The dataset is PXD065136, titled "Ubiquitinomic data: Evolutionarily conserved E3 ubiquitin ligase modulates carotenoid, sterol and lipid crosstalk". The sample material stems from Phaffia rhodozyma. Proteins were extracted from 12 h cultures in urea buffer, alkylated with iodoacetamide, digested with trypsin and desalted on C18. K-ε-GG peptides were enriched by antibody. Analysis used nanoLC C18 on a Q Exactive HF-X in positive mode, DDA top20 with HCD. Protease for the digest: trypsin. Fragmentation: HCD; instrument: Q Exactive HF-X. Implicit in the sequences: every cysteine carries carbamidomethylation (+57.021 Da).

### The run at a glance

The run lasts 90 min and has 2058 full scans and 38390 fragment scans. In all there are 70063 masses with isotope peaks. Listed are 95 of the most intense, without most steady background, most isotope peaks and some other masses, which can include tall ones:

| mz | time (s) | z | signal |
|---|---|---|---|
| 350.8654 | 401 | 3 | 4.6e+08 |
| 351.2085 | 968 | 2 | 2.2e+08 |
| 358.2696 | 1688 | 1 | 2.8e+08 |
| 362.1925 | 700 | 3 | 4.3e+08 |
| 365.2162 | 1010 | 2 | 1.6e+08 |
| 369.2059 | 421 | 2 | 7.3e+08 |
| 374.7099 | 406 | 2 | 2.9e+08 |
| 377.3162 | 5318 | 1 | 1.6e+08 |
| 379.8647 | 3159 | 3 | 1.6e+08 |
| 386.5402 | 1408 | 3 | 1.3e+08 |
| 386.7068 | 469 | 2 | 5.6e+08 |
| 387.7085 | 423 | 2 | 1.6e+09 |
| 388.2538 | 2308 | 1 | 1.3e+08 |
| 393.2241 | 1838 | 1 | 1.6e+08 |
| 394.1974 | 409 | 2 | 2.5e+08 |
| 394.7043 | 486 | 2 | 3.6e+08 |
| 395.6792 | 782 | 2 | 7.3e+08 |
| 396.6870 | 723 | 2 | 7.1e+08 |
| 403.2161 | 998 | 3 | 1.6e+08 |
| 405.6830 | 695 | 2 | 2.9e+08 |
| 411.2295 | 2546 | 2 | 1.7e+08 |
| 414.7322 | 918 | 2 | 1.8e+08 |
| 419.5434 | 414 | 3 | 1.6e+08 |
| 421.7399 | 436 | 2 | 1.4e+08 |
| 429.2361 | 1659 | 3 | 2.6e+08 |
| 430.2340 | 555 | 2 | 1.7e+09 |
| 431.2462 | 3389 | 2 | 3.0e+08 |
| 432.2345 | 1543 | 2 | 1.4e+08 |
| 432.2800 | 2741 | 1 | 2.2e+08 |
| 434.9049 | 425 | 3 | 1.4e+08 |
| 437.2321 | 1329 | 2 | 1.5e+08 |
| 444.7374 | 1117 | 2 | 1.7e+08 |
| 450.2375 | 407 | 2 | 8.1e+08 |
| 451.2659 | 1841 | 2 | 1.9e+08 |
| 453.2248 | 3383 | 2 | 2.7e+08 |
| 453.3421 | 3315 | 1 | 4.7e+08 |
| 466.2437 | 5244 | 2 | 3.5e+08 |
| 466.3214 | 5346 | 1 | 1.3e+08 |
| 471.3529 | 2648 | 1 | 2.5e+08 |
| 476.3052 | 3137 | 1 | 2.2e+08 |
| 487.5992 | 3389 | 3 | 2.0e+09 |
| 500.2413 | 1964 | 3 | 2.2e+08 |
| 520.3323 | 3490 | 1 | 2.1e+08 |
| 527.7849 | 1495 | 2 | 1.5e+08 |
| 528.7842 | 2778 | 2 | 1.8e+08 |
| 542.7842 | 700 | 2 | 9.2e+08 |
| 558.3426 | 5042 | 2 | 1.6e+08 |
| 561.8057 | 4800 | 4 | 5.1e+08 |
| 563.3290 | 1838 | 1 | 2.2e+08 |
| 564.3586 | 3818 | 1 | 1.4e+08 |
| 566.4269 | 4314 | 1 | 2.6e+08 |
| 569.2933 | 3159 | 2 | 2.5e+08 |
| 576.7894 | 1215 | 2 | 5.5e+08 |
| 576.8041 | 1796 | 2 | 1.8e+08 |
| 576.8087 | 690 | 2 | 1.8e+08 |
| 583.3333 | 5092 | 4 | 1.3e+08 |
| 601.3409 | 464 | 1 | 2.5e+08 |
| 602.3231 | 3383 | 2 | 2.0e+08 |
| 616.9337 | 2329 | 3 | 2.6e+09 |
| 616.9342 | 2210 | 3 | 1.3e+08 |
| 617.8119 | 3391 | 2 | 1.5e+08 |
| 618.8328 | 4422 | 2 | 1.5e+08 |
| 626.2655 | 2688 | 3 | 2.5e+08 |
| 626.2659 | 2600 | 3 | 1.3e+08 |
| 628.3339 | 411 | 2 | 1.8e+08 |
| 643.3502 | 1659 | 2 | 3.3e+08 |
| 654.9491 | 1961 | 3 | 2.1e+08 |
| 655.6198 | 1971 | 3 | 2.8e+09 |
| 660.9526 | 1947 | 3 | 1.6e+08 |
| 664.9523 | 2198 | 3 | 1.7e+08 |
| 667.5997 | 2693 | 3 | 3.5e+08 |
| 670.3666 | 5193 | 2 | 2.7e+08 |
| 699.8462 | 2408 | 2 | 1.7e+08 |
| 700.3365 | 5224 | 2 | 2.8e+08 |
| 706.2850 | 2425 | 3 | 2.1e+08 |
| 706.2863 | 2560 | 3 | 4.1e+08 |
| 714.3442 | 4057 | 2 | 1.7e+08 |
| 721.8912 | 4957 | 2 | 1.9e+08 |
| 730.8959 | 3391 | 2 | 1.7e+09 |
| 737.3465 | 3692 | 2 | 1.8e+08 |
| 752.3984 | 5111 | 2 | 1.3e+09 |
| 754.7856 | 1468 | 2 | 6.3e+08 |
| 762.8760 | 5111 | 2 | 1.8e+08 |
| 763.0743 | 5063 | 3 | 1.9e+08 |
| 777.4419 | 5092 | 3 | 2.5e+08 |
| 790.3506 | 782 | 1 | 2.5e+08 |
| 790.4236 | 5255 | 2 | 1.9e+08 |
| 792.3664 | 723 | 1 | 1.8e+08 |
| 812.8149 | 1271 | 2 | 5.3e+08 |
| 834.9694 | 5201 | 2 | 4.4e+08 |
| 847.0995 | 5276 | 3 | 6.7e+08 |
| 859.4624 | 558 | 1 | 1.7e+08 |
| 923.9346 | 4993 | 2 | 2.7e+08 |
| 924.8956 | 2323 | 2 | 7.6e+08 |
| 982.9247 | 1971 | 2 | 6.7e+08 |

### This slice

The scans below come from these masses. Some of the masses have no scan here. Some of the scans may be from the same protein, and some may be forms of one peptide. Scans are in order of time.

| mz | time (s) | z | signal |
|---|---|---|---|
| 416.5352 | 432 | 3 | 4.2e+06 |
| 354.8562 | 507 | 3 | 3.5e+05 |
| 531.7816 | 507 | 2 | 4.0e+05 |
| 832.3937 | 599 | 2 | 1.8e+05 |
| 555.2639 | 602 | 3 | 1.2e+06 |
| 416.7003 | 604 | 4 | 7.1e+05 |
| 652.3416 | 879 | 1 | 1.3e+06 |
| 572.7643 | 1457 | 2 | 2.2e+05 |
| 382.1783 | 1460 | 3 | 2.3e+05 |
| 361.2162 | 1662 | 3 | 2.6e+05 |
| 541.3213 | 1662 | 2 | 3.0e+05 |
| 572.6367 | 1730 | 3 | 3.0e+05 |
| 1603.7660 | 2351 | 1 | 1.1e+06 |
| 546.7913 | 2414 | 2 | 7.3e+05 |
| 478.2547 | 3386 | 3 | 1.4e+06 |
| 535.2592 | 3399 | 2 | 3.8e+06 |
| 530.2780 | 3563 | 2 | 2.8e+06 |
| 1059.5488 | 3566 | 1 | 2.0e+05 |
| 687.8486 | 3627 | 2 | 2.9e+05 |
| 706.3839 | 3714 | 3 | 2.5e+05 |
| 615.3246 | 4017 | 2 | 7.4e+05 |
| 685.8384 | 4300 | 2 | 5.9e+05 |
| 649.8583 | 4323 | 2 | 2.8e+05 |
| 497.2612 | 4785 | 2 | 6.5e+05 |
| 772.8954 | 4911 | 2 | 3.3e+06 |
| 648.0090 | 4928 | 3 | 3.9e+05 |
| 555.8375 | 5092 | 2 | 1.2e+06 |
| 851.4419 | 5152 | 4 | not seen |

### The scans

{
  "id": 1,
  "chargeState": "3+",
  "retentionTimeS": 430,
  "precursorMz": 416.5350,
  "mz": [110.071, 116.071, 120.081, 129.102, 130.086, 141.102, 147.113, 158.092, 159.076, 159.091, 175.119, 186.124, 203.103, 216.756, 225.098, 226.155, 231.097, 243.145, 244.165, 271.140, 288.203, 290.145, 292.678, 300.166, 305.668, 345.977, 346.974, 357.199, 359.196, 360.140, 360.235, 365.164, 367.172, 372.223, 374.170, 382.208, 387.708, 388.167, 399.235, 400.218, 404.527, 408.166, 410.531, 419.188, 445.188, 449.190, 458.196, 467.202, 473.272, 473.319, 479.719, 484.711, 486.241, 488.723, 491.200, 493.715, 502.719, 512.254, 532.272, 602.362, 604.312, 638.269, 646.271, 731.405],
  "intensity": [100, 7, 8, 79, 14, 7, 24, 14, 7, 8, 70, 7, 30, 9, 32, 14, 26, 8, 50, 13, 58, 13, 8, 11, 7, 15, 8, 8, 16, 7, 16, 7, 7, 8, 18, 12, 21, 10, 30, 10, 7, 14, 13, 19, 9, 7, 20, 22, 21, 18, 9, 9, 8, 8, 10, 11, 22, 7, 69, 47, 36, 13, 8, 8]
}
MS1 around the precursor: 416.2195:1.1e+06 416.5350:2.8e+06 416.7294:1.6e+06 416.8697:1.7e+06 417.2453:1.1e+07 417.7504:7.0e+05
Shortlist:
#1 HSHEFHTGAPK | 99%
Labelled peaks:
  110.071 imm(H)
  120.081 imm(F)
  129.102 y1-H2O
  130.086 y1-NH3
  147.113 y1
  225.098 b2
  226.155 y2-H2O
  244.165 y2
  305.668 y6++
  367.172 internal HTGA
  372.223 y4
  388.167 b6++
  410.531 prec-H2O+++
  458.196 b8-H2O++
  467.202 b8++
  473.272 y5
  491.200 b4
  493.715 b9-H2O++
  502.719 b9++
  512.254 y9++
  638.269 b5

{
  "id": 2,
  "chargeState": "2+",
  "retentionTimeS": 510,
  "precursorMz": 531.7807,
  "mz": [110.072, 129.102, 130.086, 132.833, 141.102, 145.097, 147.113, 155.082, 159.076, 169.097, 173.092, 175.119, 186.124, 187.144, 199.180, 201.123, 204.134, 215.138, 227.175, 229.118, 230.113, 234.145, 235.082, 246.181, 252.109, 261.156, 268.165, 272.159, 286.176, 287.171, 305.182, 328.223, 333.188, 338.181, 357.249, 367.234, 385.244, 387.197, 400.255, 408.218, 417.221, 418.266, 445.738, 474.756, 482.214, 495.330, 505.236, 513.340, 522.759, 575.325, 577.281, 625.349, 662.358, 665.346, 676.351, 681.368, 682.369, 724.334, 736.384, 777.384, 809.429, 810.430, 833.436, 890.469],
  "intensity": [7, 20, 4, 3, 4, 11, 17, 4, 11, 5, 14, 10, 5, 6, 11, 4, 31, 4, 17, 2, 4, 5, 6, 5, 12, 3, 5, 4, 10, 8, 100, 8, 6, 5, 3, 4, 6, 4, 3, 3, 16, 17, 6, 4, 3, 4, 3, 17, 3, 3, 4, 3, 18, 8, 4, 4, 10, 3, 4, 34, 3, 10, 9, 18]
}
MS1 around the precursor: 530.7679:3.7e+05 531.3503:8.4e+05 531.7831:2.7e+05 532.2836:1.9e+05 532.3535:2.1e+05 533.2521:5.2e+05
Shortlist:
#1 ATLDSK[+114.0429]SAR | 99%
Labelled peaks:
  145.097 a2
  155.082 b2-H2O
  173.092 b2
  175.119 y1
  268.165 b3-H2O
  286.176 b3
  333.188 y3
  445.738 y7++
  575.325 y4
  662.358 y5
  777.384 y6
  890.469 y7

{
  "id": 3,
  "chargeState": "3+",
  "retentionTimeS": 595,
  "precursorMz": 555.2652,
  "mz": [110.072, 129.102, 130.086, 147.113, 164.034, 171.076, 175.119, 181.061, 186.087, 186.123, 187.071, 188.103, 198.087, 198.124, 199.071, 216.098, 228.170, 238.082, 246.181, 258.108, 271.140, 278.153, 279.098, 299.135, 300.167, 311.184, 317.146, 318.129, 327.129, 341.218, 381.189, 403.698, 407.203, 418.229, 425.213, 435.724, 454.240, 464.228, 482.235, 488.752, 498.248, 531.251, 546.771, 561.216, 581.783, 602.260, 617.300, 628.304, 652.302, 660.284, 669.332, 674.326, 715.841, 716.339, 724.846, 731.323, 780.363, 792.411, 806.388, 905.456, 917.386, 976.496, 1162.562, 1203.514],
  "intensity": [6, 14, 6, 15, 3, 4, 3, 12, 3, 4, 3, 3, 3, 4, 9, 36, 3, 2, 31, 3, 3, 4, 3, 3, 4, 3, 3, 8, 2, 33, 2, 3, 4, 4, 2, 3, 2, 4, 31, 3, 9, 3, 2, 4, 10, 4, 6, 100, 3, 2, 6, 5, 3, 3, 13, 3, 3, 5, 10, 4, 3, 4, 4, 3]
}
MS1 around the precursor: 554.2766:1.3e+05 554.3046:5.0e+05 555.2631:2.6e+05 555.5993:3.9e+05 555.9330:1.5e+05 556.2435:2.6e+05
Shortlist:
#1 SQTNAGEAVHNHGDVK | 99%
Labelled peaks:
  110.072 imm(H)
  129.102 y1-H2O
  130.086 y1-NH3
  147.113 y1
  186.087 internal NA
  187.071 internal GE
  188.103 a2
  198.087 b2-H2O
  199.071 b2-NH3
  216.098 b2
  228.170 y2-H2O
  246.181 y2
  258.108 internal AGE
  299.135 b3-H2O
  317.146 b3
  403.698 y7++
  418.229 y4
  488.752 y9++
  581.783 y11++
  617.300 y12++
  669.332 y6
  674.326 y13++
  715.841 y14-H2O++
  716.339 y14-NH3++
  724.846 y14++
  780.363 y15-NH3++
  806.388 y7
  905.456 y8
  976.496 y9
  1162.562 y11

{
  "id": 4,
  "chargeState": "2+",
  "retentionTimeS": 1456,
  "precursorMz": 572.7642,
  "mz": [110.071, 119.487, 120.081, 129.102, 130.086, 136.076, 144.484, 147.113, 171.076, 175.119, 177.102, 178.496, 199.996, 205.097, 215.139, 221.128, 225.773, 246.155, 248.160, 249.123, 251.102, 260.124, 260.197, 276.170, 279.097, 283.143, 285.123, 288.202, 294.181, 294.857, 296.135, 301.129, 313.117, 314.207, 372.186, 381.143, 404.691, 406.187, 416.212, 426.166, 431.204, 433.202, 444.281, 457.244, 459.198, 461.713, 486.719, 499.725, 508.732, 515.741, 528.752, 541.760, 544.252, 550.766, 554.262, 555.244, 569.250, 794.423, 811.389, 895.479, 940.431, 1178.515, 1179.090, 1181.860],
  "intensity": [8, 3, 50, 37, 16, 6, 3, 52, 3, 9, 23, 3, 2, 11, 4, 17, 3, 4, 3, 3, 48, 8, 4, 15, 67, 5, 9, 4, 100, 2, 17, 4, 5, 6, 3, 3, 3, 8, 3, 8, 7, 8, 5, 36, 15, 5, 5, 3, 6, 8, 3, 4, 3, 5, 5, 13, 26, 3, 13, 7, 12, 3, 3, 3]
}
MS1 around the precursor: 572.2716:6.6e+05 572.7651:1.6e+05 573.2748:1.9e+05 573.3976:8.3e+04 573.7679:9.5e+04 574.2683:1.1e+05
Shortlist:
#1 GFEK[+114.0429]YCAR | 99%
Labelled peaks:
  120.081 imm(F)
  136.076 imm(Y)
  175.119 y1
  177.102 a2
  205.097 b2
  246.155 y2
  406.187 y3
  461.713 y6-H2O++
  544.252 y7++
  569.250 y4
  811.389 y5
  940.431 y6

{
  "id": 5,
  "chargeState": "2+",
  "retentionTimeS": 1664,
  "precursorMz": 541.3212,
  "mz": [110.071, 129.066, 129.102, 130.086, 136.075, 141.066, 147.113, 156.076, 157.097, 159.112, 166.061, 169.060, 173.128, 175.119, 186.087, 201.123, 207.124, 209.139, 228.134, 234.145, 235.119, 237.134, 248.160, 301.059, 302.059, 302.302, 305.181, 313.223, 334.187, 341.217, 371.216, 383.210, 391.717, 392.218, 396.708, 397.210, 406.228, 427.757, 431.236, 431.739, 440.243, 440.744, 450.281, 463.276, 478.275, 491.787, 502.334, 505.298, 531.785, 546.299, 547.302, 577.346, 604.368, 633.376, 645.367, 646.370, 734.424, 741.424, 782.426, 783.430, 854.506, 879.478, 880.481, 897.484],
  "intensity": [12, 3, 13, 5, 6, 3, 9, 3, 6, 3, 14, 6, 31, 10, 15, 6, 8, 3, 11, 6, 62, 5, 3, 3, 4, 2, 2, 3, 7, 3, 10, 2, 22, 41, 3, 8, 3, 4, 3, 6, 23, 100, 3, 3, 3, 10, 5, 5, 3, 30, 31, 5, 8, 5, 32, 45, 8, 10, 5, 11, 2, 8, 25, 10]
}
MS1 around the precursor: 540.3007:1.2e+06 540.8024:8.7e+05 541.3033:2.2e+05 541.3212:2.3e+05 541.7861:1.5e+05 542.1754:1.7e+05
Shortlist:
#1 VGALHVVTASK | 99%
Labelled peaks:
  110.071 imm(H)
  129.102 a2
  130.086 y1-NH3
  147.113 y1
  157.097 b2
  228.134 b3
  234.145 y2
  305.181 y3
  313.223 a4
  341.217 b4
  371.216 y7++
  406.228 y4
  427.757 y8++
  450.281 a5
  463.276 y9++
  478.275 b5
  491.787 y10++
  505.298 y5
  577.346 b6
  604.368 y6
  741.424 y7
  854.506 y8

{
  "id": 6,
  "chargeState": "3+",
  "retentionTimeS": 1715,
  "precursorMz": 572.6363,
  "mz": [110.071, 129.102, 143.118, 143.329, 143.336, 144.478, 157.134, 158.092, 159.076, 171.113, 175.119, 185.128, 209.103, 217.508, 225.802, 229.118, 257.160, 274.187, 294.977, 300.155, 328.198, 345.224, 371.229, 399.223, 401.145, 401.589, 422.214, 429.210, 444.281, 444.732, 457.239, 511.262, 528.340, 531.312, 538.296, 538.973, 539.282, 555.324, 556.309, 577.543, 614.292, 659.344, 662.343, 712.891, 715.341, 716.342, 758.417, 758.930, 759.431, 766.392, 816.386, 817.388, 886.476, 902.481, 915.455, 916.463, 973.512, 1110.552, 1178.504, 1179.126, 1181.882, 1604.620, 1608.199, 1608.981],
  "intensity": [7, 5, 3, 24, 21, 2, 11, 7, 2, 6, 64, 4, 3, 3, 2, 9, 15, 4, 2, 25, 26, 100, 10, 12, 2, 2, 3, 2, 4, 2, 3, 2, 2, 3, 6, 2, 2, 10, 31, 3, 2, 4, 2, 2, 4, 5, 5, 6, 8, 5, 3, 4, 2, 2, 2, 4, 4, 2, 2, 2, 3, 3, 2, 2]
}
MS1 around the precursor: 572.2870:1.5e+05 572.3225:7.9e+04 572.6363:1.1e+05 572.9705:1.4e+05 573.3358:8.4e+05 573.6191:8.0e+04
Shortlist:
#1 AIAHNVHSQVENLQR | 99%
Labelled peaks:
  110.071 imm(H)
  157.134 a2
  158.092 y1-NH3
  175.119 y1
  185.128 b2
  422.214 internal AHNV
  511.262 y13+++
  659.344 y5
  662.343 y11++
  758.417 y6
  766.392 y13++
  886.476 y7
  973.512 y8
  1110.552 y9

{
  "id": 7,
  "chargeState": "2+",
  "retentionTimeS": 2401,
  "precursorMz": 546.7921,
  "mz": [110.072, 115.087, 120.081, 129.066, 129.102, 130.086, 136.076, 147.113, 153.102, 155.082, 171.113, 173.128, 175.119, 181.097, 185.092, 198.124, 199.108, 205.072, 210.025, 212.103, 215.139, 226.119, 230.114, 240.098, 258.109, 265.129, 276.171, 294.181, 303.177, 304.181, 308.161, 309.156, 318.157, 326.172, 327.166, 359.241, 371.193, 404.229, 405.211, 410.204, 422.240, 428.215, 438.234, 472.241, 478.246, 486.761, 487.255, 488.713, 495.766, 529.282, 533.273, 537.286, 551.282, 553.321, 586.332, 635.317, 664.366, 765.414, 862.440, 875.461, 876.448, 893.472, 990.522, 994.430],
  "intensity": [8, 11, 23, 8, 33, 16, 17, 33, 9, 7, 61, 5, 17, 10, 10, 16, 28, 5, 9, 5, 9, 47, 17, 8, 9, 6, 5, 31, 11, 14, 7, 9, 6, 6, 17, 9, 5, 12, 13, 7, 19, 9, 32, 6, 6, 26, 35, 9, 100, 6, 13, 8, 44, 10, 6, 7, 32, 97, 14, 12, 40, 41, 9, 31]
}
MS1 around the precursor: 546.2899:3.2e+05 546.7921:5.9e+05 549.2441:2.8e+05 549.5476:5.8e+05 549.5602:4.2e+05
Shortlist: unknown

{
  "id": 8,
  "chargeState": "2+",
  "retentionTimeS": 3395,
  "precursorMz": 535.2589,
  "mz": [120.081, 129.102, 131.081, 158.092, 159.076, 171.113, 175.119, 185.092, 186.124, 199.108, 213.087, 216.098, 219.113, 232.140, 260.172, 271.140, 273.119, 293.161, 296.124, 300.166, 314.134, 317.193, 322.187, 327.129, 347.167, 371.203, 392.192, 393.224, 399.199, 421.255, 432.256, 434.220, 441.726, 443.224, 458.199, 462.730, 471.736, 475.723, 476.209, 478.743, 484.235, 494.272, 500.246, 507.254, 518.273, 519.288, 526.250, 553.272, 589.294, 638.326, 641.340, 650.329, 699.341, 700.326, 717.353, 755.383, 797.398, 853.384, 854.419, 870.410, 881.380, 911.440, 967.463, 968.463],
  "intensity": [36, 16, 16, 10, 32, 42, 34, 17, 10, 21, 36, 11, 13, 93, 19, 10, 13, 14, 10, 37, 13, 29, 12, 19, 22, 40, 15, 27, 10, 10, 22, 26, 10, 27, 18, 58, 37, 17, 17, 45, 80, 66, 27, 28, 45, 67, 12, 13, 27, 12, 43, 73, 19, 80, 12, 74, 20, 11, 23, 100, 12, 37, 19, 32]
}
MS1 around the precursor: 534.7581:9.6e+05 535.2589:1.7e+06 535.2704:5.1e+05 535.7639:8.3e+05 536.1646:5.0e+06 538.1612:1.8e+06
Shortlist:
#1 TGGGFMSGLSR | 99%
Labelled peaks:
  120.081 imm(F)
  131.081 a2
  158.092 y1-NH3
  159.076 b2
  175.119 y1
  216.098 b3
  273.119 b4
  399.199 y7++
  432.256 y4
  519.288 y5
  526.250 prec-H2O++
  650.329 y6
  797.398 y7
  854.419 y8
  911.440 y9
  968.463 y10

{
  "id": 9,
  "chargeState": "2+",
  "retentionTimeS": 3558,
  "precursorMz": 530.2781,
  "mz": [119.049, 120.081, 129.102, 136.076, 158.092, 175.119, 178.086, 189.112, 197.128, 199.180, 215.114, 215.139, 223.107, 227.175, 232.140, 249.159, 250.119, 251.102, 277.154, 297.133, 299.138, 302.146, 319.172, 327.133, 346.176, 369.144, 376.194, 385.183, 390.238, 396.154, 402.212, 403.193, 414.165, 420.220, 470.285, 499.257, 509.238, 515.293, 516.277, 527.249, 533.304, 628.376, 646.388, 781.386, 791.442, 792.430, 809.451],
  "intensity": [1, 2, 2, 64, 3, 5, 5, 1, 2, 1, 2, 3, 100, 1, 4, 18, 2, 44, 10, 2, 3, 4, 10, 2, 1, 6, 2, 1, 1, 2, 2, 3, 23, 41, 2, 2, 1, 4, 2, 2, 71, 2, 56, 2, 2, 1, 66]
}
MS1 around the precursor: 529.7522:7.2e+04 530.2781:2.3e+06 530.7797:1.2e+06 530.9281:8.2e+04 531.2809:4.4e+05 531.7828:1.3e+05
Shortlist:
#1 SYYLLTSGR | 99%
Labelled peaks:
  136.076 imm(Y)
  158.092 y1-NH3
  175.119 y1
  197.128 internal LT-H2O
  199.180 internal LL-CO
  215.114 y2-NH3
  215.139 internal LT
  223.107 a2
  227.175 internal LL
  232.140 y2
  249.159 internal YL-CO
  251.102 b2
  277.154 internal YL
  299.138 internal YY-CO
  302.146 y3-NH3
  319.172 y3
  327.133 internal YY
  390.238 internal YLL
  396.154 b3-H2O
  402.212 y4-H2O
  403.193 y4-NH3
  414.165 b3
  420.220 y4
  499.257 a4
  509.238 b4-H2O
  515.293 y5-H2O
  516.277 y5-NH3
  527.249 b4
  533.304 y5
  628.376 y6-H2O
  646.388 y6
  791.442 y7-H2O
  792.430 y7-NH3
  809.451 y7

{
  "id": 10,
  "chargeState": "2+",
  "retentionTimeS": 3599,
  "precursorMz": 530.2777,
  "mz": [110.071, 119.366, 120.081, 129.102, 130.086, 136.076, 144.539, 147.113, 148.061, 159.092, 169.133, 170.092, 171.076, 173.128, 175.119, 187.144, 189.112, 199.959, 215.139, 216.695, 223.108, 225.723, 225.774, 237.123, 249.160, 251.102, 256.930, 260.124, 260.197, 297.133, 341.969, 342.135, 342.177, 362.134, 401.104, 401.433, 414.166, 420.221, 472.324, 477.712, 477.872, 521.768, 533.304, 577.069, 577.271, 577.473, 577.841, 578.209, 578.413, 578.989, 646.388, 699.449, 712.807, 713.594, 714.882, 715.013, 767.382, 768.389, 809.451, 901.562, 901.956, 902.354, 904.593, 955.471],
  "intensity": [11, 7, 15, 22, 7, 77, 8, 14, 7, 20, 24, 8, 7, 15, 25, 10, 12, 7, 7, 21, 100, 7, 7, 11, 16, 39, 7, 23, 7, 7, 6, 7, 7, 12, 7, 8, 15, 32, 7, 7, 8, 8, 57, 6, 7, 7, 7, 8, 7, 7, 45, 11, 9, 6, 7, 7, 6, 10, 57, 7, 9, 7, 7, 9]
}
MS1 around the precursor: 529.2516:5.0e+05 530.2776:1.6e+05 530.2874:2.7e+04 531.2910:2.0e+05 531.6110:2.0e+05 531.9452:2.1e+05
The same precursor as scan 9. Recurring here: that scan's b2, b3, y1, y4, y5, y6 and y7.
Shortlist:
#1 SYYLLTSGR | 99%
Labelled peaks:
  136.076 imm(Y)
  175.119 y1
  187.144 internal LT-CO
  215.139 internal LT
  223.108 a2
  251.102 b2
  414.166 b3
  420.221 y4
  521.768 prec-NH3++
  533.304 y5
  646.388 y6
  809.451 y7

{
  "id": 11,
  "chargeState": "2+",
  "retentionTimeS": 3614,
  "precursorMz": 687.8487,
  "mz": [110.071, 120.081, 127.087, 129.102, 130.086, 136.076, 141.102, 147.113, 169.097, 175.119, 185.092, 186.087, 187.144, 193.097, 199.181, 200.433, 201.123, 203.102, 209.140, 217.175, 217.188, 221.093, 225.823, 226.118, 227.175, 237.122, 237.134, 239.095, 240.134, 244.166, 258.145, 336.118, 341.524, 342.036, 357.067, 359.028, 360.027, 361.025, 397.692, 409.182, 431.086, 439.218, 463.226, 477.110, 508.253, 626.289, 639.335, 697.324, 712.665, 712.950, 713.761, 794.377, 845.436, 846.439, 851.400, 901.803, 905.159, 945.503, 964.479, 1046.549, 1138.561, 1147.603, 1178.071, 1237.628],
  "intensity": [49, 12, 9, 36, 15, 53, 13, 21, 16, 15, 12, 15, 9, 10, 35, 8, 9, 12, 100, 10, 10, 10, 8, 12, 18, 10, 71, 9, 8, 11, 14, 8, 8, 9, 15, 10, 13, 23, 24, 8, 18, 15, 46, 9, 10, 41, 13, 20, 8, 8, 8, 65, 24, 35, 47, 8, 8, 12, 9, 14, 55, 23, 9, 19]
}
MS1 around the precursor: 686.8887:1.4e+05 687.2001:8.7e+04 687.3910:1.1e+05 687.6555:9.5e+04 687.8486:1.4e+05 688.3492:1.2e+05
Shortlist:
#1 HVGDVVESLYEK | 99%
Labelled peaks:
  110.071 imm(H)
  129.102 y1-H2O
  130.086 y1-NH3
  136.076 imm(Y)
  147.113 y1
  209.140 a2
  237.134 b2
  258.145 y2-H2O
  409.182 b4
  439.218 y3
  508.253 b5
  639.335 y5
  1138.561 y10
  1237.628 y11

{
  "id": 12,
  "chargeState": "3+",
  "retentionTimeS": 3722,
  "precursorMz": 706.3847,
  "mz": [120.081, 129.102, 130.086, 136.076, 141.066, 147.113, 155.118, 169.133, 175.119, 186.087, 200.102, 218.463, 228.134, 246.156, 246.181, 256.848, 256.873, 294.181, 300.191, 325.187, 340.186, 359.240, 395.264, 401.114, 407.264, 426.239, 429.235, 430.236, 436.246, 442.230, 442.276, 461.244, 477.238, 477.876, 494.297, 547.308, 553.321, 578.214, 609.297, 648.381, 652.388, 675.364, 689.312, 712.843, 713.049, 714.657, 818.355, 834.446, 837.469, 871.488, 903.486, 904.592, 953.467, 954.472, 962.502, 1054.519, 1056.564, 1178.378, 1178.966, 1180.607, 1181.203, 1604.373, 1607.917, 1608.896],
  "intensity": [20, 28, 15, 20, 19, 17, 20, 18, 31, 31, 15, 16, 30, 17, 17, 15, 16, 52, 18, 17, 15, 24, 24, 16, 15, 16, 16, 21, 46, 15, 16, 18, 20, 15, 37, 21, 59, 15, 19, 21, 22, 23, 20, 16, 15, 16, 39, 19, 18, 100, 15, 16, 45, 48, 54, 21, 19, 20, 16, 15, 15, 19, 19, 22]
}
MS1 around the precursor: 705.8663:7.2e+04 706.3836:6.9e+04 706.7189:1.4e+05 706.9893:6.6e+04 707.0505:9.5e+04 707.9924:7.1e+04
Shortlist:
#1 VQIAHVADQVGQPVQAVETK | 90%
Labelled peaks:
  129.102 y1-H2O
  130.086 y1-NH3
  147.113 y1
  228.134 b2
  325.187 internal QPV
  436.246 y8++
  547.308 y5
  648.381 b6
  675.364 y6
  834.446 b8
  871.488 y8
  962.502 b9
  1056.564 y10

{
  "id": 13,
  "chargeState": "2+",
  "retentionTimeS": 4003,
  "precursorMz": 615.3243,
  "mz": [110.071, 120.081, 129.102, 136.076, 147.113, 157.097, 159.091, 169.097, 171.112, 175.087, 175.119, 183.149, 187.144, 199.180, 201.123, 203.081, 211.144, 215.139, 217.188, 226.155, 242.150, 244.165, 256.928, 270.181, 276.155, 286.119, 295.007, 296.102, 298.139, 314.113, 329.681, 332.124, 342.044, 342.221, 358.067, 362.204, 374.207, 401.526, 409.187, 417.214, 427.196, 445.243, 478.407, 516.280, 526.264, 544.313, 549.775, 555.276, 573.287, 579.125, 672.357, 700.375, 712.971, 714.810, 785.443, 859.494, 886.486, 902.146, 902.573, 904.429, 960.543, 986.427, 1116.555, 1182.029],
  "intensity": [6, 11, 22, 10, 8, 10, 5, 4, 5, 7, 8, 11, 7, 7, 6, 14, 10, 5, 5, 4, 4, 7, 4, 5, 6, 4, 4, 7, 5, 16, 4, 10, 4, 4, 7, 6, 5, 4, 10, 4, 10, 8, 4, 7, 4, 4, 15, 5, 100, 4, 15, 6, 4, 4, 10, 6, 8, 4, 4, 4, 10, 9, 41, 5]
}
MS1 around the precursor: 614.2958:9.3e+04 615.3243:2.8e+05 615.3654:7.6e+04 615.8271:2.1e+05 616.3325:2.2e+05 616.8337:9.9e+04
Shortlist: not identified

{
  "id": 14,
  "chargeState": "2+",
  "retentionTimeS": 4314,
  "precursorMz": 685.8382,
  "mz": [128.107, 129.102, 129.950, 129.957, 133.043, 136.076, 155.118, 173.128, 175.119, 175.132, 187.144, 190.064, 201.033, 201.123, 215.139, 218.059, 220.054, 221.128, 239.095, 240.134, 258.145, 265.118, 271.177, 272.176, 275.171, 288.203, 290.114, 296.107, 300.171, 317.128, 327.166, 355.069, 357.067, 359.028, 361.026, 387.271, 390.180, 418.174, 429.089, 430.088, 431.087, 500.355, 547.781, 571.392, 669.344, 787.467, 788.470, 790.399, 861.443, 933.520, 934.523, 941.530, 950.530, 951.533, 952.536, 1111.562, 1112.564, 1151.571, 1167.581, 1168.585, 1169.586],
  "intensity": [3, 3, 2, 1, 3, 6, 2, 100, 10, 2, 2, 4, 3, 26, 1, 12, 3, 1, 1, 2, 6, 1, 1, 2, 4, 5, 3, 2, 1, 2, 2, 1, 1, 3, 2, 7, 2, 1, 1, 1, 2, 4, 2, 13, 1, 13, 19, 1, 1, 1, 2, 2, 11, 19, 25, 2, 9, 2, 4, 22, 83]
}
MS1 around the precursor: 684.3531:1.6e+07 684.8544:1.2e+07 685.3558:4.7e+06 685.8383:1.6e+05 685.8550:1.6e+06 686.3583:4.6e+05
Shortlist:
#1 TFNFAQETSIGR | 70%
Labelled peaks:
  175.119 y1
  221.128 a2
  790.399 y7
  861.443 y8
Another precursor seems to contribute: TVGCYTDAIVLR [z=2] - b2 201.123, b3 258.145, y2 288.203, y3 387.271, b4 418.174, y4 500.355, y5 571.392, y7 787.467, y8 950.530, y10 1167.581

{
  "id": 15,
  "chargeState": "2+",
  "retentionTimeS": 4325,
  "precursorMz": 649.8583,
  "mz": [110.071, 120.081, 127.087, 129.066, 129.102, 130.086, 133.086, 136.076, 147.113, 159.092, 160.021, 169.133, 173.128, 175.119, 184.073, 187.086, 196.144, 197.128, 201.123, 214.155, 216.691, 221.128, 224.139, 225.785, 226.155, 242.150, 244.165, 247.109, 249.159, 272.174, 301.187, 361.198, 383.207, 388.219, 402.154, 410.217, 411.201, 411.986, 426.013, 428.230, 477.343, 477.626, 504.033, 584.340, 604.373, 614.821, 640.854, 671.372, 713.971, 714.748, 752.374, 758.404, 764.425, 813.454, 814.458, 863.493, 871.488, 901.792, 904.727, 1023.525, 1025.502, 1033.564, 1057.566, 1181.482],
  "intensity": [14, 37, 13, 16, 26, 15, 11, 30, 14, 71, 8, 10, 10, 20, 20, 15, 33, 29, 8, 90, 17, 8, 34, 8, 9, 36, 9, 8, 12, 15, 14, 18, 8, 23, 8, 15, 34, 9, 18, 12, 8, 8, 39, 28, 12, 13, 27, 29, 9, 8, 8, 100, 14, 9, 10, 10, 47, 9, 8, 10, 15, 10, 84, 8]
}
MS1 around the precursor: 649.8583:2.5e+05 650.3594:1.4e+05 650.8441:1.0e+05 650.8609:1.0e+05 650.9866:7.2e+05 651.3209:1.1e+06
Shortlist:
#1 QIWLSSPVSGPK | 99%
Labelled peaks:
  129.102 y1-H2O
  130.086 y1-NH3
  147.113 y1
  159.092 imm(W)
  169.133 internal PV-CO
  173.128 internal LS-CO
  197.128 internal PV
  201.123 internal LS
  214.155 a2
  224.139 b2-H2O
  226.155 y2-H2O
  242.150 b2
  244.165 y2
  301.187 y3
  388.219 y4
  410.217 b3-H2O
  411.201 b3-NH3
  428.230 b3
  584.340 y6
  640.854 prec-H2O++
  671.372 y7
  758.404 y8
  871.488 y9
  1057.566 y10

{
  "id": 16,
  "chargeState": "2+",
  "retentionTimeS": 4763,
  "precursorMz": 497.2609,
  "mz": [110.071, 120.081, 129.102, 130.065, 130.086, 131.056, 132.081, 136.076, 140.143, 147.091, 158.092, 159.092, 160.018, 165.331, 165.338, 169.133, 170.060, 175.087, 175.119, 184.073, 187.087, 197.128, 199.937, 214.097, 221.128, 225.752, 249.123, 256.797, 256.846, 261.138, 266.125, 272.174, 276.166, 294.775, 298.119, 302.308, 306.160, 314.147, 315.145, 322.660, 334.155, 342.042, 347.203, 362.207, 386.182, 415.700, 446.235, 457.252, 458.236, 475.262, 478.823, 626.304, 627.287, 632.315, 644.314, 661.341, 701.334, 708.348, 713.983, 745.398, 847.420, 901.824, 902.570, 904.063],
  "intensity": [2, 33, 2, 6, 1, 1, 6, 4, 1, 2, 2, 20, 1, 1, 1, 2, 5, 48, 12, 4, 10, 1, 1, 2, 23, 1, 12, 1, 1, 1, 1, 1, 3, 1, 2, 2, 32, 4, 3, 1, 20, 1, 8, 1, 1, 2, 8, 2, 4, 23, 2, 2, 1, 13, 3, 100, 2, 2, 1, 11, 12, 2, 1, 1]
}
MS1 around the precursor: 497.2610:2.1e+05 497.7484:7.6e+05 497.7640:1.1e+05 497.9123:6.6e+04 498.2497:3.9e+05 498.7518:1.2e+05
Shortlist:
#1 TFLWGVDR | 60%
Labelled peaks:
  120.081 imm(F)
  158.092 y1-NH3
  159.092 imm(W)
  175.119 y1
  221.128 a2
  249.123 b2
  362.207 b3
  446.235 y4
  632.315 y5
  745.398 y6

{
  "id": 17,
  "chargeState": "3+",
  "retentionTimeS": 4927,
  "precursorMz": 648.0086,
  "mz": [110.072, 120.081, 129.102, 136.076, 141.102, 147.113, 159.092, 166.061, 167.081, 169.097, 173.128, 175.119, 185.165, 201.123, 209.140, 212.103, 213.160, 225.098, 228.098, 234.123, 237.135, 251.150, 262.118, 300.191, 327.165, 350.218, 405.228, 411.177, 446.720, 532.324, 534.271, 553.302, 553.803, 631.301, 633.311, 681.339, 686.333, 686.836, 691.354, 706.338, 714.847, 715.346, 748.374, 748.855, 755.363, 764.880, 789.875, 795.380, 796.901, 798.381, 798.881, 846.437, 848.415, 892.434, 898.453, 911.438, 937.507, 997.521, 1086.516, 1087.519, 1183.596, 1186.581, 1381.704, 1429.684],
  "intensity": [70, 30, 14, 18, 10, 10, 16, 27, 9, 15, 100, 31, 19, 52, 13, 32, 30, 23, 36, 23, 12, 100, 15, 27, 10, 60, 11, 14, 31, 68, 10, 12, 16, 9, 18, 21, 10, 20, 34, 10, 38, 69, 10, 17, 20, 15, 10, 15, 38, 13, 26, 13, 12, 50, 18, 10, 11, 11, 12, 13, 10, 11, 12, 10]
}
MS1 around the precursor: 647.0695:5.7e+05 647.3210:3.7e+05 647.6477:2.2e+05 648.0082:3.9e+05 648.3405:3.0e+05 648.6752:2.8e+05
Shortlist:
#1 IHVPNPTWVNHDPLFR | 99%
Labelled peaks:
  110.072 imm(H)
  120.081 imm(F)
  159.092 imm(W)
  175.119 y1
  251.150 b2
  350.218 b3
  532.324 y4
  691.354 y11++
  748.374 y12++
  796.901 y13++
  846.437 y14++
  898.453 y7
  997.521 y8
  1183.596 y9
  1381.704 y11

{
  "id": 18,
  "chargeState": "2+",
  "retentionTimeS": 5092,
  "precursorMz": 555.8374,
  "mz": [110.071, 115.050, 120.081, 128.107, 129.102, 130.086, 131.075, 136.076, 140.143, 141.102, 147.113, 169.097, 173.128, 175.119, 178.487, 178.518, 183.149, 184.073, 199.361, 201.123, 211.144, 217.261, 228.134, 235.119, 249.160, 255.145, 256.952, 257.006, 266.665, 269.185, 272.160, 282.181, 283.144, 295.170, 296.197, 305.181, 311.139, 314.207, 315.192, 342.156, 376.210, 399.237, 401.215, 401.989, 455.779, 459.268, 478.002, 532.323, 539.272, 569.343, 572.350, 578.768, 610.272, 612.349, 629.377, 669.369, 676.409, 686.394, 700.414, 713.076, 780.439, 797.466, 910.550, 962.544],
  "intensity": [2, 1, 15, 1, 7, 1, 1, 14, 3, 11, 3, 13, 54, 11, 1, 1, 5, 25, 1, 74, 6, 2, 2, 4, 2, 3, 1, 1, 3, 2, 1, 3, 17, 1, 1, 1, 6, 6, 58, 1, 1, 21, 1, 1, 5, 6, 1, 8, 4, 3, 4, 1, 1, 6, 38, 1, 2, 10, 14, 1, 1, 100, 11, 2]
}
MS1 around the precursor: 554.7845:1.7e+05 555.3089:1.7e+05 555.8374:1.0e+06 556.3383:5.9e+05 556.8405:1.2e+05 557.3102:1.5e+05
Shortlist:
#1 TVLPAPPFLR | 99%
Labelled peaks:
  120.081 imm(F)
  141.102 internal PA-CO
  169.097 internal PA
  173.128 a2
  175.119 y1
  183.149 internal LP-CO
  201.123 b2
  211.144 internal LP
  282.181 internal LPA
  296.197 b3-H2O
  314.207 b3
  315.192 y5++
  399.237 y7++
  455.779 y8++
  532.323 y4
  612.349 y5-NH3
  629.377 y5
  676.409 b7
  700.414 y6
  780.439 y7-NH3
  797.466 y7
  910.550 y8

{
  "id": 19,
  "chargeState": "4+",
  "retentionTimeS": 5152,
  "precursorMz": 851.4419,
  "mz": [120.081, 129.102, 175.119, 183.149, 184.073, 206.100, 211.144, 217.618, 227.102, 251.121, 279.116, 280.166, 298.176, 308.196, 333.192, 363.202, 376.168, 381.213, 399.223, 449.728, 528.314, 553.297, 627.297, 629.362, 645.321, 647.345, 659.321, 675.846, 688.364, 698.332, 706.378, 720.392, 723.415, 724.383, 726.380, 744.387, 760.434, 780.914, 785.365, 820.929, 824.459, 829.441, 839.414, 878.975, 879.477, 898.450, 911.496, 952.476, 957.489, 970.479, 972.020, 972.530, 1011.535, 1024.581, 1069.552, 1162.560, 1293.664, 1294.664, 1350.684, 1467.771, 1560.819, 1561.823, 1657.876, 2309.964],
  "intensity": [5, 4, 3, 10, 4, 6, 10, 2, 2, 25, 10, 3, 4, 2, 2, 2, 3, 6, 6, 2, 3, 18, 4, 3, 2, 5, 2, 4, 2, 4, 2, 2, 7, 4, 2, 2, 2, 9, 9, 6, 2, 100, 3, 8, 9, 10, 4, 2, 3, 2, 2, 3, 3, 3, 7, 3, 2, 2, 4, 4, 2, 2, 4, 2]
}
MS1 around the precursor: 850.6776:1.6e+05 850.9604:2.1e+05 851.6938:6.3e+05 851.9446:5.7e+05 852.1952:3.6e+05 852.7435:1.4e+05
Shortlist:
#1 MFPLSTPEVDTK[+114.0429]SVVPPLGPNAILSASNHNR | 99%
Labelled peaks:
  120.081 imm(F)
  175.119 y1
  183.149 internal PL-CO
  211.144 internal PL
  227.102 internal PE
  251.121 a2
  279.116 b2
  280.166 internal PLS-H2O
  298.176 internal PLS
  308.196 internal PPL
  376.168 b3
  399.223 internal PLST
  449.728 y8++
  528.314 internal K[+114.0429]SVV
  553.297 y16+++
  627.297 y5
  659.321 b6-H2O
  675.846 y13++
  698.332 y6
  780.914 y15++
  785.365 y7
  820.929 y16-NH3++
  829.441 y16++
  878.975 y17++
  879.477 y17++ iso1
  898.450 y8
  972.020 y19++
  972.530 y19++ iso1
  1011.535 y9
  1293.664 y12
  1294.664 y12 iso1
  1350.684 y13
  1560.819 y15
  1561.823 y15 iso1
  1657.876 y16

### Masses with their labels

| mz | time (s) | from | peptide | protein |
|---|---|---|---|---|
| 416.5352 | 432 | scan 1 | HSHEFHTGAPK | Allergen (A0A0F7SFI5) |
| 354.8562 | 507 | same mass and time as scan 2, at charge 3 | ATLDSK[+114.0429]SAR | OTU (Ovarian tumor)-like cysteine protease (A0A0F7SYA2) |
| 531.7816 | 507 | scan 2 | ATLDSK[+114.0429]SAR | OTU (Ovarian tumor)-like cysteine protease (A0A0F7SYA2) |
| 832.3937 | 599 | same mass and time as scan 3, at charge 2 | SQTNAGEAVHNHGDVK | Allergen (A0A0F7SFI5) |
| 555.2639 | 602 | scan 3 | SQTNAGEAVHNHGDVK | Allergen (A0A0F7SFI5) |
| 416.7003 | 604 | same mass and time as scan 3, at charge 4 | SQTNAGEAVHNHGDVK | Allergen (A0A0F7SFI5) |
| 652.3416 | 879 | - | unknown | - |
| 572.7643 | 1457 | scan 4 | GFEK[+114.0429]YCAR | OTU (Ovarian tumor)-like cysteine protease (A0A0F7SYA2) |
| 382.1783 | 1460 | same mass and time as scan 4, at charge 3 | GFEK[+114.0429]YCAR | OTU (Ovarian tumor)-like cysteine protease (A0A0F7SYA2) |
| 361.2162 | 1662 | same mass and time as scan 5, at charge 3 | VGALHVVTASK | Aspartate aminotransferase (A0A0F7SQ42) |
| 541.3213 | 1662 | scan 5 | VGALHVVTASK | Aspartate aminotransferase (A0A0F7SQ42) |
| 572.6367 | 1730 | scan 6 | AIAHNVHSQVENLQR | Aspartate aminotransferase (A0A0F7SQ42) |
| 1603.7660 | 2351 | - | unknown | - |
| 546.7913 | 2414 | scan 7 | unknown | - |
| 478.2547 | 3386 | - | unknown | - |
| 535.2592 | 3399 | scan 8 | TGGGFMSGLSR | OTU (Ovarian tumor)-like cysteine protease (A0A0F7SYA2) |
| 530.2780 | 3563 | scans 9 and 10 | SYYLLTSGR | Aspartate aminotransferase (A0A0F7SQ42) |
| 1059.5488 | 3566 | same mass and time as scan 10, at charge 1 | SYYLLTSGR | Aspartate aminotransferase (A0A0F7SQ42) |
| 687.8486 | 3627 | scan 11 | HVGDVVESLYEK | Pci-domain-containing protein (A0A0F7SJ30) |
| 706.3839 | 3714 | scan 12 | VQIAHVADQVGQPVQAVETK | Pci-domain-containing protein (A0A0F7SJ30) |
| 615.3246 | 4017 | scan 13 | unknown | - |
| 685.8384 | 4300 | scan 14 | TFNFAQETSIGR (uncertain) | Ubiquitin domain (A0A0F7SKS9), if the peptide is right |
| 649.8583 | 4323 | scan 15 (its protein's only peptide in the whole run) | QIWLSSPVSGPK | ferroxidase (A0A0F7SHG9) (rests on one peptide) |
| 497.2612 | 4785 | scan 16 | TFLWGVDR (uncertain) | Uncharacterized conserved nuclear protein (A0A0F7SE95), if the peptide is right |
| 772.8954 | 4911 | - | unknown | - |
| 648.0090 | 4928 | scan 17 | IHVPNPTWVNHDPLFR | Aspartate aminotransferase (A0A0F7SQ42) |
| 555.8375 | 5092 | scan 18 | TVLPAPPFLR | Uncharacterized conserved nuclear protein (A0A0F7SE95) |
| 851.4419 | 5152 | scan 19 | MFPLSTPEVDTK[+114.0429]SVVPPLGPNAILSASNHNR | Ubiquitin domain (A0A0F7SKS9) |

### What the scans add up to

- Scans 1 and 3: 2 peptides of Allergen (A0A0F7SFI5, Phaffia rhodozyma). These scans cover residues 183-209 of its 214 residues.
- Scans 2, 4 and 8: 3 peptides of OTU (Ovarian tumor)-like cysteine protease (A0A0F7SYA2, Phaffia rhodozyma). These scans cover residues 415-425, 556-563 and 608-616 of its 655 residues.
- Scans 5, 6, 9, 10 and 17: 4 peptides of Aspartate aminotransferase (A0A0F7SQ42, Phaffia rhodozyma). These scans cover residues 132-147, 265-290 and 375-383 of its 407 residues.
- Scans 11 and 12: 2 peptides of Pci-domain-containing protein (A0A0F7SJ30, Phaffia rhodozyma). These scans cover residues 338-357 and 399-410 of its 415 residues.